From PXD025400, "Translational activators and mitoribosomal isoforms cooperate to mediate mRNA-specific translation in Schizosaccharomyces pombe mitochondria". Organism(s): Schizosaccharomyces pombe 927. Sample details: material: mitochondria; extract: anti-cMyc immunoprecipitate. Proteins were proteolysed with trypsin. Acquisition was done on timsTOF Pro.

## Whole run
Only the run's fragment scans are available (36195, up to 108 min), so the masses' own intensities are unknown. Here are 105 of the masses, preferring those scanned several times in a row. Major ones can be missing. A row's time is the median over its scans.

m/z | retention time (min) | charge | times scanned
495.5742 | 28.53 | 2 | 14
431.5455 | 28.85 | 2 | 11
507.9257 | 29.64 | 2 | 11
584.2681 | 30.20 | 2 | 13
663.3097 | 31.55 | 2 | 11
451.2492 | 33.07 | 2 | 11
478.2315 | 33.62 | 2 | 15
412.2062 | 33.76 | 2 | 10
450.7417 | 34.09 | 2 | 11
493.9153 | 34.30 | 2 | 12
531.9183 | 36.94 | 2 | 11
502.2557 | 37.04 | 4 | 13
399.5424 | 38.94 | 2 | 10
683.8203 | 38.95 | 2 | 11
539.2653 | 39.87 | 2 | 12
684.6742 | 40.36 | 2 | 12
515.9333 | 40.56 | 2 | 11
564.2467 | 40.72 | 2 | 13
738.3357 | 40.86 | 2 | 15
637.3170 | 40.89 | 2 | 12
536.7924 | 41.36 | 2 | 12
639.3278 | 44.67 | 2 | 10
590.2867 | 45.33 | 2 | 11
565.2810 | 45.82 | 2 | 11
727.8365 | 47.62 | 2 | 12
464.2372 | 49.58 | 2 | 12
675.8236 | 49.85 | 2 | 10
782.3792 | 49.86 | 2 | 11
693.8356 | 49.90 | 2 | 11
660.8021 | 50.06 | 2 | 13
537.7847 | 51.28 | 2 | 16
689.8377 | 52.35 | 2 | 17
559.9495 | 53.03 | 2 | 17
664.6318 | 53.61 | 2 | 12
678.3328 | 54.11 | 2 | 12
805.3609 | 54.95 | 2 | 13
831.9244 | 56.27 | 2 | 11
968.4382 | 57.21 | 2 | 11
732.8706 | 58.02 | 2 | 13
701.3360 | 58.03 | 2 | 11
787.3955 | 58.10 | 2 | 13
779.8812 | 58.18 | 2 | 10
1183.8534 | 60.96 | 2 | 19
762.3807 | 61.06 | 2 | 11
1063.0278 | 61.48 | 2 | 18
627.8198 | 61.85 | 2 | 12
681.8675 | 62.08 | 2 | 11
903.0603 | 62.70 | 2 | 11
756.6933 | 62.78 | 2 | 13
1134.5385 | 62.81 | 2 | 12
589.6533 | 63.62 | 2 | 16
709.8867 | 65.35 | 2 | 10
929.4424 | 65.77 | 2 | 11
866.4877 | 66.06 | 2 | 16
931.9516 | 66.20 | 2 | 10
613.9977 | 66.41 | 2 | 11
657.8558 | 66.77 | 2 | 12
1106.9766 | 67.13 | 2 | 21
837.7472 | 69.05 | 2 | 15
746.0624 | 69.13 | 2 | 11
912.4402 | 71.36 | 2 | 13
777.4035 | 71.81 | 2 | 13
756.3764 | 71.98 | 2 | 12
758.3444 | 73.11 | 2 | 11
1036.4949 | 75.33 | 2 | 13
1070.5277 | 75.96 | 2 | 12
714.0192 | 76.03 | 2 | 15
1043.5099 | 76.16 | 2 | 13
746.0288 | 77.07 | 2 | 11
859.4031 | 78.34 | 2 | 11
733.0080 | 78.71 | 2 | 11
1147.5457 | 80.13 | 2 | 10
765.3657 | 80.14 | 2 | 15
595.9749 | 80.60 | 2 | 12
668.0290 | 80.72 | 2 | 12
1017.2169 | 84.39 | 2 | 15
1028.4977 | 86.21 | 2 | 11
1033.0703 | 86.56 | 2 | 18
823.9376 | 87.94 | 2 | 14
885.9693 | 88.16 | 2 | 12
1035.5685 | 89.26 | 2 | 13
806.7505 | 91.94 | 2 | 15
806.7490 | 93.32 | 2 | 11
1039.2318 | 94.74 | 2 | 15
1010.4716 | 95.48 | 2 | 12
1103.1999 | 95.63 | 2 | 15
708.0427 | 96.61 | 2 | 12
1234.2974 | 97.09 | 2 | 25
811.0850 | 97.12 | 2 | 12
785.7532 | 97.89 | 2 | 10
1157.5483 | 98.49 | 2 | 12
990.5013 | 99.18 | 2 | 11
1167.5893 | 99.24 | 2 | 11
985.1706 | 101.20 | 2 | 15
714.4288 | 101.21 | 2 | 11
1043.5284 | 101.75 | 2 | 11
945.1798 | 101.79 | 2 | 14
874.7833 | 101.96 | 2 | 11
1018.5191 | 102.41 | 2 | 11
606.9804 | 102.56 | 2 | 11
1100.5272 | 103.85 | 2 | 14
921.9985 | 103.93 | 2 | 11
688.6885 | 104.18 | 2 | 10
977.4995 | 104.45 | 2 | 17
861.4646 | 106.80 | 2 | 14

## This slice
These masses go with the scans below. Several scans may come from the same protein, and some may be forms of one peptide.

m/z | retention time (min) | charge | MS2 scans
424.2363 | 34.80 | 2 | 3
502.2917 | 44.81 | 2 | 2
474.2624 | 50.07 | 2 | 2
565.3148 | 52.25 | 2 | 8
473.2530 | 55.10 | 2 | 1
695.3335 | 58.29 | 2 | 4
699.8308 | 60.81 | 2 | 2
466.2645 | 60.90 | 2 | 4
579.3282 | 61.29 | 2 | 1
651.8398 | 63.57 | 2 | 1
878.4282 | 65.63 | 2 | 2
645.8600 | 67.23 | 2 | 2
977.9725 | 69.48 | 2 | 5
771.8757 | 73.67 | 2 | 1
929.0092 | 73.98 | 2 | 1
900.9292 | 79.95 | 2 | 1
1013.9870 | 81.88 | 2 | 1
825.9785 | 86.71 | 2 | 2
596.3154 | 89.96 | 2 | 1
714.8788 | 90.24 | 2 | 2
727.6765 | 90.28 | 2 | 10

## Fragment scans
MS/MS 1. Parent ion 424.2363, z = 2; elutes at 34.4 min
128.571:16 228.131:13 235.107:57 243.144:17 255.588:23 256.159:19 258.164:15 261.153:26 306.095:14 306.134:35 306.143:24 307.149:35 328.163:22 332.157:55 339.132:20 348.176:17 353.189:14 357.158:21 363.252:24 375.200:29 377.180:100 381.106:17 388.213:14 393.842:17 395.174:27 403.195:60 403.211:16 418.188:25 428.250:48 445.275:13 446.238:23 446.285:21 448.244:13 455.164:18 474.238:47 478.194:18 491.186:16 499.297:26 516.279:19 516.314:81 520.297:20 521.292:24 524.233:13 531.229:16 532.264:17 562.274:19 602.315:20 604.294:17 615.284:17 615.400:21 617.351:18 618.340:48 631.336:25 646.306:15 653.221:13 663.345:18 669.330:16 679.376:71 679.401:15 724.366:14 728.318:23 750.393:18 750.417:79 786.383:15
Peak labels: 261.153 y(2), 445.275 y(4), 516.314 y(5), 332.157 b(3), 403.195 b(4), 474.238 b(5), 243.144 y(2)-H2O, 428.250 y(4)-NH3, 499.297 y(5)-NH3, 446.238 a(5)
Plausible peptides:
1. MTVAALNK - fairly confident
Source protein: Glycerol-3-phosphate dehydrogenase [NAD(+)] 2 (gpd2, Q09845)

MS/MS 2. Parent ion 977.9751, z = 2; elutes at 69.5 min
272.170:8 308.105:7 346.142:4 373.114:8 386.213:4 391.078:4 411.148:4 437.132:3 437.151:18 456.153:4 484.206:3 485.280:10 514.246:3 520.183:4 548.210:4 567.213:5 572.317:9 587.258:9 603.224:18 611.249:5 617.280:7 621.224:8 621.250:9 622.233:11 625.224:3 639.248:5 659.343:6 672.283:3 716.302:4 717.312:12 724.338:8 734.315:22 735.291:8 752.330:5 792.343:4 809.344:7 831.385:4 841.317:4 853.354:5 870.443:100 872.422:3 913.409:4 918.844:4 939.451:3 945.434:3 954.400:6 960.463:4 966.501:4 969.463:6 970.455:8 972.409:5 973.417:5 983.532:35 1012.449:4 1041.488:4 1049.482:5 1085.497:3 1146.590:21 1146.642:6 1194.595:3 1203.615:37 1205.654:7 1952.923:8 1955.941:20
Peak labels: 272.170 y(2), 386.213 y(3), 485.280 y(4), 572.317 y(5), 659.343 y(6), 870.443 y(8), 983.532 y(9), 1146.590 y(10), 1203.615 y(11), 308.105 b(2), 437.151 b(3), 639.248 b(5), 752.330 b(6), 809.344 b(7), 972.409 b(8), 1085.497 b(9), 966.501 y(9)-NH3, 520.183 b(4)-H2O, 621.224 b(5)-H2O, 734.315 b(6)-H2O, 954.400 b(8)-H2O, 611.249 a(5), 724.338 a(6), 969.463 p-NH3^2, 973.417 b(8) M+1
Plausible peptides:
1. FC[Carbamidomethyl]ETTIGYLPNSSVNPR - confident
Source protein: Glycerol-3-phosphate dehydrogenase [NAD(+)] 2 (gpd2, Q09845)

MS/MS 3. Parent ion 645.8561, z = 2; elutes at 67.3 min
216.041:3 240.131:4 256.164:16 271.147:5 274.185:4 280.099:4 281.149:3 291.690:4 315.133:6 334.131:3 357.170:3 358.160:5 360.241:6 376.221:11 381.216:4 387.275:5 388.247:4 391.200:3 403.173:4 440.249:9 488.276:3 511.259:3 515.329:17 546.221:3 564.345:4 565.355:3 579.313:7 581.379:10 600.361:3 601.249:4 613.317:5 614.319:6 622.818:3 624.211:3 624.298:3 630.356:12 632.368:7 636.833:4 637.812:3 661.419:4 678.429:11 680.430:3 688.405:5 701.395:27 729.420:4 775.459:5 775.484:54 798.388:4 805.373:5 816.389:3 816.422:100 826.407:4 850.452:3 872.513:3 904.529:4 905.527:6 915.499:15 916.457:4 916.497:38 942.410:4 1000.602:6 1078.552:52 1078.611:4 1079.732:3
Peak labels: 274.185 y(2), 387.275 y(3), 515.329 y(4), 630.356 y(5), 701.395 y(6), 816.422 y(7), 915.499 y(8), 1078.552 y(9), 376.221 b(3)
Plausible peptides:
1. VIYVDADQIVR - confident
Source protein: UDP-glucose:glycoprotein glucosyltransferase (gpt1, Q09140)
Apparently also in the isolation window: LAAMEPPPPVLR (2+, m/z 645.86): 256.164 b(3), 581.379 y(5), 678.429 y(6), 775.484 y(7), 904.529 y(8)

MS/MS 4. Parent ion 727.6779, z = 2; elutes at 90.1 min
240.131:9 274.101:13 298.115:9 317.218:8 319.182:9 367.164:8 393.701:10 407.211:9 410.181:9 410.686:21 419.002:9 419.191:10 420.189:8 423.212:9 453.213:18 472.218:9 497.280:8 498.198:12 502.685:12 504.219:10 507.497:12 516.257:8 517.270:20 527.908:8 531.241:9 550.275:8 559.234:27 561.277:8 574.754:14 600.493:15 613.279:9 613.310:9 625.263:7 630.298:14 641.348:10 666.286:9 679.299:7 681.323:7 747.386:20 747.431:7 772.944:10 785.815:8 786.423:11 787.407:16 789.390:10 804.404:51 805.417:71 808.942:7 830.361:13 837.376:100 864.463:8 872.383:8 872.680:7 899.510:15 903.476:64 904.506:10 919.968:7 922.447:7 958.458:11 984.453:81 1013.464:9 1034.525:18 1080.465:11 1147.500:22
Peak labels: none
Plausible peptides: no reliable match

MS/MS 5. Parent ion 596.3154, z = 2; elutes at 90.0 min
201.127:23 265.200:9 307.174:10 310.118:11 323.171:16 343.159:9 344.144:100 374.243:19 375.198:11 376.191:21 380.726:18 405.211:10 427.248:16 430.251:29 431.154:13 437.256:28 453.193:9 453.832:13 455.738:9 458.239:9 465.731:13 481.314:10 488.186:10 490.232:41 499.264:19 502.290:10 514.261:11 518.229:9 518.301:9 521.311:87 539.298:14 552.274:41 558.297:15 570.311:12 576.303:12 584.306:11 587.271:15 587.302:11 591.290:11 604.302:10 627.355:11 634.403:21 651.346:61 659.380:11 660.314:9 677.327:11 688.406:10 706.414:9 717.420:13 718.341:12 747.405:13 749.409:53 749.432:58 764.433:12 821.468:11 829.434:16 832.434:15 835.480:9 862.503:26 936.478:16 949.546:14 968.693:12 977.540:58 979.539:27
Peak labels: 374.243 y(3), 521.311 y(4), 634.403 y(5), 749.409 y(6), 862.503 y(7), 977.540 y(8), 587.302 p-H2O^2, 376.191 internal DLF, 490.232 internal DLFN
Plausible peptides:
1. DVDIDLFNIK - confident
Source protein: UDP-glucose:glycoprotein glucosyltransferase (gpt1, Q09140)

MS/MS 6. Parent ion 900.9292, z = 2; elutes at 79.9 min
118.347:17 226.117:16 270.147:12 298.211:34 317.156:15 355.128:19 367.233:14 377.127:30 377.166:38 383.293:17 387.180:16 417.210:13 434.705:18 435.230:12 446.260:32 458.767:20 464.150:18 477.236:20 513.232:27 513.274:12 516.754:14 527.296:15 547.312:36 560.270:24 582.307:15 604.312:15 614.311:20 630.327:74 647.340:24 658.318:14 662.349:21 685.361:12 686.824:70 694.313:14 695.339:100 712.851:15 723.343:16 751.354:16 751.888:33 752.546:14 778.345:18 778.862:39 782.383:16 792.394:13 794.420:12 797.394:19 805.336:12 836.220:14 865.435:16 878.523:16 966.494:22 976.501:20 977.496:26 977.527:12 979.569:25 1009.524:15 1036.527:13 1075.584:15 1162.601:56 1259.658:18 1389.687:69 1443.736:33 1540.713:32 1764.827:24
Peak labels: 446.260 y(4), 547.312 y(5), 976.501 y(9), 1075.584 y(10), 1162.601 y(11), 778.862 y(14)^2, 377.166 a(3)
Plausible peptides:
1. MIC[Carbamidomethyl]SFSVDSLNTADLK - fairly confident
Source protein: UDP-glucose:glycoprotein glucosyltransferase (gpt1, Q09140)

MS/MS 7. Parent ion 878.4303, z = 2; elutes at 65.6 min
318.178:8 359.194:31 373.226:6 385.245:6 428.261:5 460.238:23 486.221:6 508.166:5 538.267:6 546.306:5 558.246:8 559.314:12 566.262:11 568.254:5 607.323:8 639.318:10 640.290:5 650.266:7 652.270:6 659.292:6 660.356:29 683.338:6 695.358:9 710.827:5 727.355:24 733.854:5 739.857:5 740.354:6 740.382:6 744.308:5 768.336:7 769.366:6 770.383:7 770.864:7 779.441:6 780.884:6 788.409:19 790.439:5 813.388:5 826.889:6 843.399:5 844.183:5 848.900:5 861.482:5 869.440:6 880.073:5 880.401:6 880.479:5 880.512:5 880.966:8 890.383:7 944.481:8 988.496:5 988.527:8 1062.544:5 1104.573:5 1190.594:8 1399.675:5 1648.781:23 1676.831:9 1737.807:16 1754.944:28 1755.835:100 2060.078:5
Peak labels: 359.194 y(3), 460.238 y(4), 559.314 y(5), 660.356 y(6), 788.409 y(7), 988.527 y(9), 1190.594 y(11), 318.178 b(3), 566.262 b(5), 768.336 b(7), 710.827 y(13)-H2O^2, 538.267 a(5), 1755.835 p
Plausible peptides:
1. LFGM[Oxidation]TSDSLQTVTPDK - confident
Source protein: UDP-glucose:glycoprotein glucosyltransferase (gpt1, Q09140)

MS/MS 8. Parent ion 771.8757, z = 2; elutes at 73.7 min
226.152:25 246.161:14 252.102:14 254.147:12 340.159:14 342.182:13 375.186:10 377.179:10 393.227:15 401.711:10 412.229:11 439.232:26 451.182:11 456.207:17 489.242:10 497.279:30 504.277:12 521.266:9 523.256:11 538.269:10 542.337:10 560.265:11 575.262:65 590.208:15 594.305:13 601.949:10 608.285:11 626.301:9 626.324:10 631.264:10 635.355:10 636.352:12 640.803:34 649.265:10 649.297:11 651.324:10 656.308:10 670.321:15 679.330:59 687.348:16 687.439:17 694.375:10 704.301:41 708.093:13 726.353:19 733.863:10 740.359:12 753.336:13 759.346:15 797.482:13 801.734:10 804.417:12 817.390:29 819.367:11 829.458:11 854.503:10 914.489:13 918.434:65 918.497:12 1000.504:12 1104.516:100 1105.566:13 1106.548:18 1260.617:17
Peak labels: 575.262 y(5), 704.301 y(6), 817.390 y(7), 918.434 y(8), 1104.516 y(9), 1260.617 y(11), 679.330 y(12)^2, 340.159 b(4), 439.232 b(5), 726.353 b(7), 670.321 y(12)-H2O^2, 608.285 b(6)-NH3
Plausible peptides:
1. ANPGVWTLEPMDGR - confident
Source protein: UDP-glucose:glycoprotein glucosyltransferase (gpt1, Q09140)

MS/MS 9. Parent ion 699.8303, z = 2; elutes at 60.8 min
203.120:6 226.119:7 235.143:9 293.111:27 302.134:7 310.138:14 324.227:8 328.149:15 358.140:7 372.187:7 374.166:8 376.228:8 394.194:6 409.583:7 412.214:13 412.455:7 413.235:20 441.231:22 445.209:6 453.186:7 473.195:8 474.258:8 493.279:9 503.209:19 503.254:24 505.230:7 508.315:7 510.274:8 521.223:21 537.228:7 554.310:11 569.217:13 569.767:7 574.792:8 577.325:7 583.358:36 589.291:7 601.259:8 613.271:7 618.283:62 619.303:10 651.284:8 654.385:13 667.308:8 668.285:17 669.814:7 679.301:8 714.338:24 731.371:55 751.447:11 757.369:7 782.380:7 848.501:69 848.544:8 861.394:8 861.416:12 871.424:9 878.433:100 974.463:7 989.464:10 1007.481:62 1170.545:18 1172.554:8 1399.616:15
Peak labels: 503.254 y(4), 618.283 y(5), 731.371 y(6), 878.433 y(7), 1007.481 y(8), 1170.545 y(9), 521.223 b(4), 668.285 b(5), 372.187 y(3)-NH3, 601.259 y(5)-NH3, 714.338 y(6)-NH3, 861.416 y(7)-NH3, 989.464 y(8)-H2O, 374.166 b(3)-H2O, 503.209 b(4)-H2O, 293.111 internal YE, 505.230 internal EFLD
Plausible peptides:
1. EVYEFLDNQNK - confident
Source protein: Glycerol-3-phosphate dehydrogenase [NAD(+)] 2 (gpd2, Q09845)

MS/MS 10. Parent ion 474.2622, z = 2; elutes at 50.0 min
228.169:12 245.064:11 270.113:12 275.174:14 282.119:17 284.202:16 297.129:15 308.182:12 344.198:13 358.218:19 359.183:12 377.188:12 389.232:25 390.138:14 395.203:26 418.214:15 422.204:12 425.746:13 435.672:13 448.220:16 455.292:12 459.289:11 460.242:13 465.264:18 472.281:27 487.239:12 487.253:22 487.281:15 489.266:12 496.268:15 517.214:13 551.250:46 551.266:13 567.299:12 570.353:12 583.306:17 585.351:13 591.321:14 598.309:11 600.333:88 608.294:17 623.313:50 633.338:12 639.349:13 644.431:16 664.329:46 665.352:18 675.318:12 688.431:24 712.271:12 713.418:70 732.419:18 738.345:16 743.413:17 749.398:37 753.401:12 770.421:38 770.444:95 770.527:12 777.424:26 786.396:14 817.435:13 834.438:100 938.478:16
Peak labels: 275.174 y(2), 422.204 y(3), 551.250 y(4), 664.329 y(5), 777.424 y(6), 834.438 y(7), 284.202 b(3), 487.253 y(4)-CH4SO, 600.333 y(5)-CH4SO, 713.418 y(6)-CH4SO, 770.444 y(7)-CH4SO, 465.264 p-H2O^2
Plausible peptides:
1. IGLLEM[Oxidation]QK - confident
Source protein: Glycerol-3-phosphate dehydrogenase [NAD(+)] 2 (gpd2, Q09845)

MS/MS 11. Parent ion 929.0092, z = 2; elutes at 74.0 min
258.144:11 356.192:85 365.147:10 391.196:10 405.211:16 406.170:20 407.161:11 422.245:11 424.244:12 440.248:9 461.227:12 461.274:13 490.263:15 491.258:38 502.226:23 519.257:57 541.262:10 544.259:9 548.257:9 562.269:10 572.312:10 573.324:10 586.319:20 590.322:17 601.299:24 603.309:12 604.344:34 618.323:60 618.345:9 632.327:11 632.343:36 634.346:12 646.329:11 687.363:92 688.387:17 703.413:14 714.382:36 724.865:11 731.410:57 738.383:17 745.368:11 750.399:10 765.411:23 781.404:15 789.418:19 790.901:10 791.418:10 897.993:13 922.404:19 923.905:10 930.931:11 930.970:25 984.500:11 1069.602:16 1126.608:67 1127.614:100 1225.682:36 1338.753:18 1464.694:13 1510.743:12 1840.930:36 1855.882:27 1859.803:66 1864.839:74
Peak labels: 461.274 y(4), 590.322 y(5), 687.363 y(6), 1126.608 y(10), 1225.682 y(11), 1338.753 y(12), 356.192 b(3), 519.257 b(4), 632.343 b(5), 731.410 b(6), 1069.602 b(9), 258.144 y(2)-NH3, 572.312 y(5)-H2O, 604.344 y(11)-H2O^2, 502.226 b(4)-NH3, 714.382 b(6)-NH3, 491.258 a(4), 703.413 a(6), 391.196 internal NYI, 406.170 internal QNY, 440.248 internal PQIT, 490.263 internal NYIV, 541.262 internal PEVSQ
Plausible peptides:
1. IQNYIVPQITPEVSQK - confident
Source protein: Splicing factor U2AF 59 kDa subunit (prp2, P36629)

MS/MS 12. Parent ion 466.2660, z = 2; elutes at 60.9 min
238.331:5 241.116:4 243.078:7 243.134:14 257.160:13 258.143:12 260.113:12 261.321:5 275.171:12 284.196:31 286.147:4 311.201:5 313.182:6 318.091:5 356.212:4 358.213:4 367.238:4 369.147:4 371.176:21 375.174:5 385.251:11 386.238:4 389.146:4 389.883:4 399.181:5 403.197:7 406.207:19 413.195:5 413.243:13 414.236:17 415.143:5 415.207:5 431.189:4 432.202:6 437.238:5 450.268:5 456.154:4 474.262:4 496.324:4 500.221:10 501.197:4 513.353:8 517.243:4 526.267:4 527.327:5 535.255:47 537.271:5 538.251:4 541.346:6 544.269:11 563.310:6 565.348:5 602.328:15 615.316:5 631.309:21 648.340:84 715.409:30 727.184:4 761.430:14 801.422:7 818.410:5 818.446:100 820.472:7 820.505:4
Compared with scan 10, this peptide measures about 15.99 Da lighter. Shared peaks include scan 10's b(3) and y(2). Shifted by that mass: scan 10's y(3) to 406.207, y(4) to 535.255, y(5) to 648.340, y(6) to 761.430, y(7) to 818.446.
Peak labels: 275.171 y(2), 406.207 y(3), 535.255 y(4), 648.340 y(5), 761.430 y(6), 818.446 y(7), 284.196 b(3), 257.160 y(2)-H2O, 258.143 y(2)-NH3, 517.243 y(4)-H2O, 631.309 y(5)-NH3, 801.422 y(7)-NH3, 243.134 internal LE, 413.243 internal GLLE
Plausible peptides:
1. IGLLEMQK - confident
Source protein: Glycerol-3-phosphate dehydrogenase [NAD(+)] 2 (gpd2, Q09845)

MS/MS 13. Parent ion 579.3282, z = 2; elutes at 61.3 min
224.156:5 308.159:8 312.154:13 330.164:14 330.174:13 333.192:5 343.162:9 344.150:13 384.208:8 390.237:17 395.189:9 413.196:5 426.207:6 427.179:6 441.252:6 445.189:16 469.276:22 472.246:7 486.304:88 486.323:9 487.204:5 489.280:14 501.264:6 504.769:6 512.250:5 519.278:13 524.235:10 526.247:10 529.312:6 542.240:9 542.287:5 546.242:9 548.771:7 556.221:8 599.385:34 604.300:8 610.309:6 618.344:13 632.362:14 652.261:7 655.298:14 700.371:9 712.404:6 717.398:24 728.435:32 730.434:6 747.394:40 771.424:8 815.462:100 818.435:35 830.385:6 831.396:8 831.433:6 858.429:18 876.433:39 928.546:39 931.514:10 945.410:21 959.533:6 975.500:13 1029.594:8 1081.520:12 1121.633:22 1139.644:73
Peak labels: 486.304 y(4), 599.385 y(5), 728.435 y(6), 815.462 y(7), 928.546 y(8), 1029.594 y(9), 469.276 y(4)-NH3, 542.240 b(5)-NH3, 312.154 internal LSE-H2O, 330.164 internal LSE
Plausible peptides:
1. QTLSELPLTR - confident
Source protein: UDP-glucose:glycoprotein glucosyltransferase (gpt1, Q09140)

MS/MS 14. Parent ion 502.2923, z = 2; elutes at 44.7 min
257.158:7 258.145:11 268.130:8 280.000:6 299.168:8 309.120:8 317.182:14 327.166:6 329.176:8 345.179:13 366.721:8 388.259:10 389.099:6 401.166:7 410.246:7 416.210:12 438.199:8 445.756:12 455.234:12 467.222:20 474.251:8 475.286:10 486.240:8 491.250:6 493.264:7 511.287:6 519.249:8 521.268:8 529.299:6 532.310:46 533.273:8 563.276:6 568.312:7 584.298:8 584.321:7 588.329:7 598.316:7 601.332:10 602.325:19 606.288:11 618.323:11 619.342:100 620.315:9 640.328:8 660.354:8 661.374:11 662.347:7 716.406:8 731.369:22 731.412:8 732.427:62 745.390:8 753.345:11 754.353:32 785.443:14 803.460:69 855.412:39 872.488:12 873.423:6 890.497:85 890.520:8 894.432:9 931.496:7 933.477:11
Peak labels: 388.259 y(3), 475.286 y(4), 532.310 y(5), 619.342 y(6), 732.427 y(7), 366.721 y(7)^2, 803.460 y(8), 890.497 y(9), 445.756 y(9)^2, 529.299 b(6), 258.145 y(2)-NH3, 601.332 y(6)-H2O, 602.325 y(6)-NH3, 785.443 y(8)-H2O, 872.488 y(9)-H2O, 511.287 b(6)-H2O, 598.316 b(7)-H2O, 345.179 internal LSGS
Plausible peptides:
1. LSALSGSIQK - confident
Source protein: Glycerol-3-phosphate dehydrogenase [NAD(+)] 2 (gpd2, Q09845)

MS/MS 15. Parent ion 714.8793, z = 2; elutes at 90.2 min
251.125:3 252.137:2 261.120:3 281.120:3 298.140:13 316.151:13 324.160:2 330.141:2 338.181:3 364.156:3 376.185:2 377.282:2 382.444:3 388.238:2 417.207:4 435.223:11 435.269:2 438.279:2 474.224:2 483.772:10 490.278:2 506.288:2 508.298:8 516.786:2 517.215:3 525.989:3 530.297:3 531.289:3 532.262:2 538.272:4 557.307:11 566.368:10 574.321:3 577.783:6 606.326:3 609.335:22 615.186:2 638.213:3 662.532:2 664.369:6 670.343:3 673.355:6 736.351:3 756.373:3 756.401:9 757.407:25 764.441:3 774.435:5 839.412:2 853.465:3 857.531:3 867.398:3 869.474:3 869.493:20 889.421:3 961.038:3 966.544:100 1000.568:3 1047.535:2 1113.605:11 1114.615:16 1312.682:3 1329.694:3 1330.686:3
Peak labels: 338.181 y(2), 508.298 y(4), 609.335 y(5), 756.401 y(6), 869.493 y(7), 966.544 y(8), 483.772 y(8)^2, 1113.605 y(9), 557.307 y(9)^2, 1329.694 y(11), 316.151 b(3), 673.355 b(6), 490.278 y(4)-H2O, 1312.682 y(11)-NH3, 298.140 b(3)-H2O, 435.223 internal TAVY, 530.297 internal PLFTA
Plausible peptides:
1. VSEFPLFTAVYR - confident
Source protein: Glycerol-3-phosphate dehydrogenase [NAD(+)] 2 (gpd2, Q09845)

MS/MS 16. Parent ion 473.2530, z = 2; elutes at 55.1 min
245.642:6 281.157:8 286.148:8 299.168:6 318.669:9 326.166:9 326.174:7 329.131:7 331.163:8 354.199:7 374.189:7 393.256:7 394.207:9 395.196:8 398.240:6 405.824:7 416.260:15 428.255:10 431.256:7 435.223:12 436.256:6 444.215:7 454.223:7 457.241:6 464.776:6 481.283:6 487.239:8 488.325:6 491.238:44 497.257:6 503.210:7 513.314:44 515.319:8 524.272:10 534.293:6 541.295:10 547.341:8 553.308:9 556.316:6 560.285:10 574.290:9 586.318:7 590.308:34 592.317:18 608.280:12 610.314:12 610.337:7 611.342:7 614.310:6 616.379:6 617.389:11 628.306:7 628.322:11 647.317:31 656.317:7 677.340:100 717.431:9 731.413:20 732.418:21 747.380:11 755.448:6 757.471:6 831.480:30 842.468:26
Peak labels: none
Plausible peptides: none found

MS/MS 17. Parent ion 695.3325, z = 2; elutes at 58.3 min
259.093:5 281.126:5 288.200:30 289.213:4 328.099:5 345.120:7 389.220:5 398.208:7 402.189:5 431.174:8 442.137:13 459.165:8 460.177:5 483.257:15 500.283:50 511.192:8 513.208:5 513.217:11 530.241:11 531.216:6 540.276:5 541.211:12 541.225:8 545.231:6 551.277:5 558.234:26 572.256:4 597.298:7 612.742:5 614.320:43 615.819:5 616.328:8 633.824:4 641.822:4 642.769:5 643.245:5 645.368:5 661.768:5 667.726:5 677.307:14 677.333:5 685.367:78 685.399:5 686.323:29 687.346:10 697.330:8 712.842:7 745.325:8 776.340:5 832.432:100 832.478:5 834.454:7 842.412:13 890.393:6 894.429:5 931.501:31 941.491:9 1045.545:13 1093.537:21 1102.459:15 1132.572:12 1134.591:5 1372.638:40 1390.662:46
Peak labels: 288.200 y(2), 500.283 y(4), 614.320 y(5), 685.367 y(6), 832.432 y(7), 931.501 y(8), 1045.545 y(9), 1132.572 y(10), 345.120 b(3), 459.165 b(4), 558.234 b(5), 776.340 b(7), 890.393 b(8), 1102.459 b(10), 483.257 y(4)-NH3, 597.298 y(5)-NH3, 442.137 b(4)-NH3, 541.211 b(5)-NH3, 431.174 a(4), 530.241 a(5), 686.323 p-H2O^2
Plausible peptides:
1. C[Carbamidomethyl]PSNVFANPDIR - confident
Source protein: Glycerol-3-phosphate dehydrogenase [NAD(+)] 2 (gpd2, Q09845)

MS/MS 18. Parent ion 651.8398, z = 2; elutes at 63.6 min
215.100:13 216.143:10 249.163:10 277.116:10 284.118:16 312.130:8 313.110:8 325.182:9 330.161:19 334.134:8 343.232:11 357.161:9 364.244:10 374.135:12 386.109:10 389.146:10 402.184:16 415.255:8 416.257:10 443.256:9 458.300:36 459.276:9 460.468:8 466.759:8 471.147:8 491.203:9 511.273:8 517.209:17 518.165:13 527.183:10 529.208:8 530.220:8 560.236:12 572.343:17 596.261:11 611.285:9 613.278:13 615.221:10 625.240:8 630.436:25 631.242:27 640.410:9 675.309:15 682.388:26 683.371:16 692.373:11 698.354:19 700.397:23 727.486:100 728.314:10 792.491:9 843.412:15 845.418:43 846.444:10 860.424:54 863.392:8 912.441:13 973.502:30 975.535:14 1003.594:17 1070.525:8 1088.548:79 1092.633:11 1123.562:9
Peak labels: 458.300 y(4), 572.343 y(5), 700.397 y(6), 860.424 y(7), 973.502 y(8), 1088.548 y(9), 330.161 b(3), 443.256 b(4), 343.232 y(3)-H2O, 682.388 y(6)-H2O, 683.371 y(6)-NH3, 843.412 y(7)-NH3, 1070.525 y(9)-H2O, 415.255 a(4), 402.184 internal LC[Carbamidomethyl]Q, 517.209 internal DLC[Carbamidomethyl]Q
Plausible peptides:
1. TIDLC[Carbamidomethyl]QNPLTK - confident
Source protein: UDP-glucose:glycoprotein glucosyltransferase (gpt1, Q09140)

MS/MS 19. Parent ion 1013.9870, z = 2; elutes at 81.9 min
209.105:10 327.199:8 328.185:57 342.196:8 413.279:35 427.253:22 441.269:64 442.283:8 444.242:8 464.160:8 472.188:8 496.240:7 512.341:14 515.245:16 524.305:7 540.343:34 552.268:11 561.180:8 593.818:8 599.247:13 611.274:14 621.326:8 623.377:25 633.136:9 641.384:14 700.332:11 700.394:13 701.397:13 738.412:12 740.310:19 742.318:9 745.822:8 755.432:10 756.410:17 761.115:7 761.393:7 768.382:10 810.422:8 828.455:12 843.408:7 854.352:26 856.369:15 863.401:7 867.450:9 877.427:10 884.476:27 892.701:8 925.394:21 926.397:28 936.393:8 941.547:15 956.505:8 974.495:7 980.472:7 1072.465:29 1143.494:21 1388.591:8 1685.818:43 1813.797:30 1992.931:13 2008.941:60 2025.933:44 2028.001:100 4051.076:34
Peak labels: 496.240 y(4), 611.274 y(5), 740.310 y(6), 854.352 y(7), 925.394 y(8), 1072.465 y(9), 1143.494 y(10), 328.185 b(3), 441.269 b(4), 540.343 b(5), 641.384 b(6), 755.432 b(7), 884.476 b(8), 623.377 b(6)-H2O, 738.412 b(7)-NH3, 867.450 b(8)-NH3, 413.279 a(4), 512.341 a(5)
Plausible peptides:
1. VLDIVTNEAFANEDSDFK - confident
Source protein: UDP-glucose:glycoprotein glucosyltransferase (gpt1, Q09140)

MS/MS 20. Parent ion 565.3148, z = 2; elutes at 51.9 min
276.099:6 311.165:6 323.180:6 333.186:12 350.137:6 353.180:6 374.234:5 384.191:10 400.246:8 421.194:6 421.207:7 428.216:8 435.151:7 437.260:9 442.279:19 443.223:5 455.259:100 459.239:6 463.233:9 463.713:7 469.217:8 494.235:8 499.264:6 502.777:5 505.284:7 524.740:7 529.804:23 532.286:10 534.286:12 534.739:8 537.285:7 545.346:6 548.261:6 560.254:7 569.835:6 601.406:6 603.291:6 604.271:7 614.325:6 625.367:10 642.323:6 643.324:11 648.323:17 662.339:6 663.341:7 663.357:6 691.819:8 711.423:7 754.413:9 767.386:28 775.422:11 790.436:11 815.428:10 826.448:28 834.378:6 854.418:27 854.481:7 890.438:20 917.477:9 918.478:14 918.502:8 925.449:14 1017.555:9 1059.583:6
Peak labels: 455.259 y(4), 625.367 y(6), 754.413 y(7), 917.477 y(8), 459.239 y(8)^2
Plausible peptides:
1. IVYEGLPPNK - fairly confident
Source protein: Glycerol-3-phosphate dehydrogenase [NAD(+)] 2 (gpd2, Q09845)

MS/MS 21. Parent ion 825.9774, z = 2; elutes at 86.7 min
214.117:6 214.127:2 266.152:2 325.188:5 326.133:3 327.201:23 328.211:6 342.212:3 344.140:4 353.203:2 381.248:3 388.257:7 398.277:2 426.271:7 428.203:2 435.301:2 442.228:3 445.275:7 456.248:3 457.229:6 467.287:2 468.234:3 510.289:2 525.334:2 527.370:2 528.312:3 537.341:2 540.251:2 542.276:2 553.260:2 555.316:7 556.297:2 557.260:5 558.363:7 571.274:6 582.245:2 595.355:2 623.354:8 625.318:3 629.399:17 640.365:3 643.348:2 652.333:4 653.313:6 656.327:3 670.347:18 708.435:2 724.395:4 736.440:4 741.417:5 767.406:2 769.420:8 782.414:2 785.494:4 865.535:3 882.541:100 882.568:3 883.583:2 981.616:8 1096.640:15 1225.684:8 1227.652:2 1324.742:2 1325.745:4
Peak labels: 388.257 y(4), 445.275 y(5), 558.363 y(6), 629.399 y(7), 785.494 y(9), 882.541 y(10), 981.616 y(11), 1096.640 y(12), 1225.684 y(13), 1324.742 y(14), 214.117 b(2), 327.201 b(3), 426.271 b(4), 555.316 b(5), 670.347 b(6), 769.420 b(7), 652.333 b(6)-H2O, 653.313 b(6)-NH3, 398.277 a(4), 741.417 a(7), 325.188 internal PGVA, 456.248 internal NIVE, 457.229 internal IVED
Plausible peptides:
1. VNIVEDVPGVALGGALK - confident
Source protein: Glycerol-3-phosphate dehydrogenase [NAD(+)] 2 (gpd2, Q09845)

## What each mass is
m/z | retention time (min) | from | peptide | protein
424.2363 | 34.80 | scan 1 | MTVAALNK | gpd2
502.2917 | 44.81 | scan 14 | LSALSGSIQK | gpd2
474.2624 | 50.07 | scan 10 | IGLLEM[Oxidation]QK | gpd2
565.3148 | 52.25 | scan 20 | IVYEGLPPNK | gpd2
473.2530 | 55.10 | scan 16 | unassigned | -
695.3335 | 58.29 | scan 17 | C[Carbamidomethyl]PSNVFANPDIR | gpd2
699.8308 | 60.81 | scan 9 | EVYEFLDNQNK | gpd2
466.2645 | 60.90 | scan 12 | IGLLEMQK | gpd2
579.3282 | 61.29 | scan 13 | QTLSELPLTR | gpt1
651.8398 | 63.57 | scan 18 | TIDLC[Carbamidomethyl]QNPLTK | gpt1
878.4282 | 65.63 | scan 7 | LFGM[Oxidation]TSDSLQTVTPDK | gpt1
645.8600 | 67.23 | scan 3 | VIYVDADQIVR | gpt1
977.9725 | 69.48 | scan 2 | FC[Carbamidomethyl]ETTIGYLPNSSVNPR | gpd2
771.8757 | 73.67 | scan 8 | ANPGVWTLEPMDGR | gpt1
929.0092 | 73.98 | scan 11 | IQNYIVPQITPEVSQK | prp2
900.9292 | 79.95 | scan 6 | MIC[Carbamidomethyl]SFSVDSLNTADLK | gpt1
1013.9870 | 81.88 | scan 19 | VLDIVTNEAFANEDSDFK | gpt1
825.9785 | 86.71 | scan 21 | VNIVEDVPGVALGGALK | gpd2
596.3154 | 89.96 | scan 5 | DVDIDLFNIK | gpt1
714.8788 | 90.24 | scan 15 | VSEFPLFTAVYR | gpd2
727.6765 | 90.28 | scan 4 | unassigned | -

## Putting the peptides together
- Scans 1, 2, 9, 10, 12, 14, 15, 17, 20 and 21: 9 peptides of Glycerol-3-phosphate dehydrogenase [NAD(+)] 2 (gpd2, Q09845). These scans cover residues 1-18, 95-106, 187-203, 220-236, 262-269 and 336-368 of its 373 residues.
- Scans 3, 5, 6, 7, 8, 13, 18 and 19: 8 peptides of UDP-glucose:glycoprotein glucosyltransferase (gpt1, Q09140). These scans cover residues 260-275, 381-398, 795-810, 932-941, 991-1000, 1068-1081, 1255-1265 and 1390-1400 of its 1448 residues.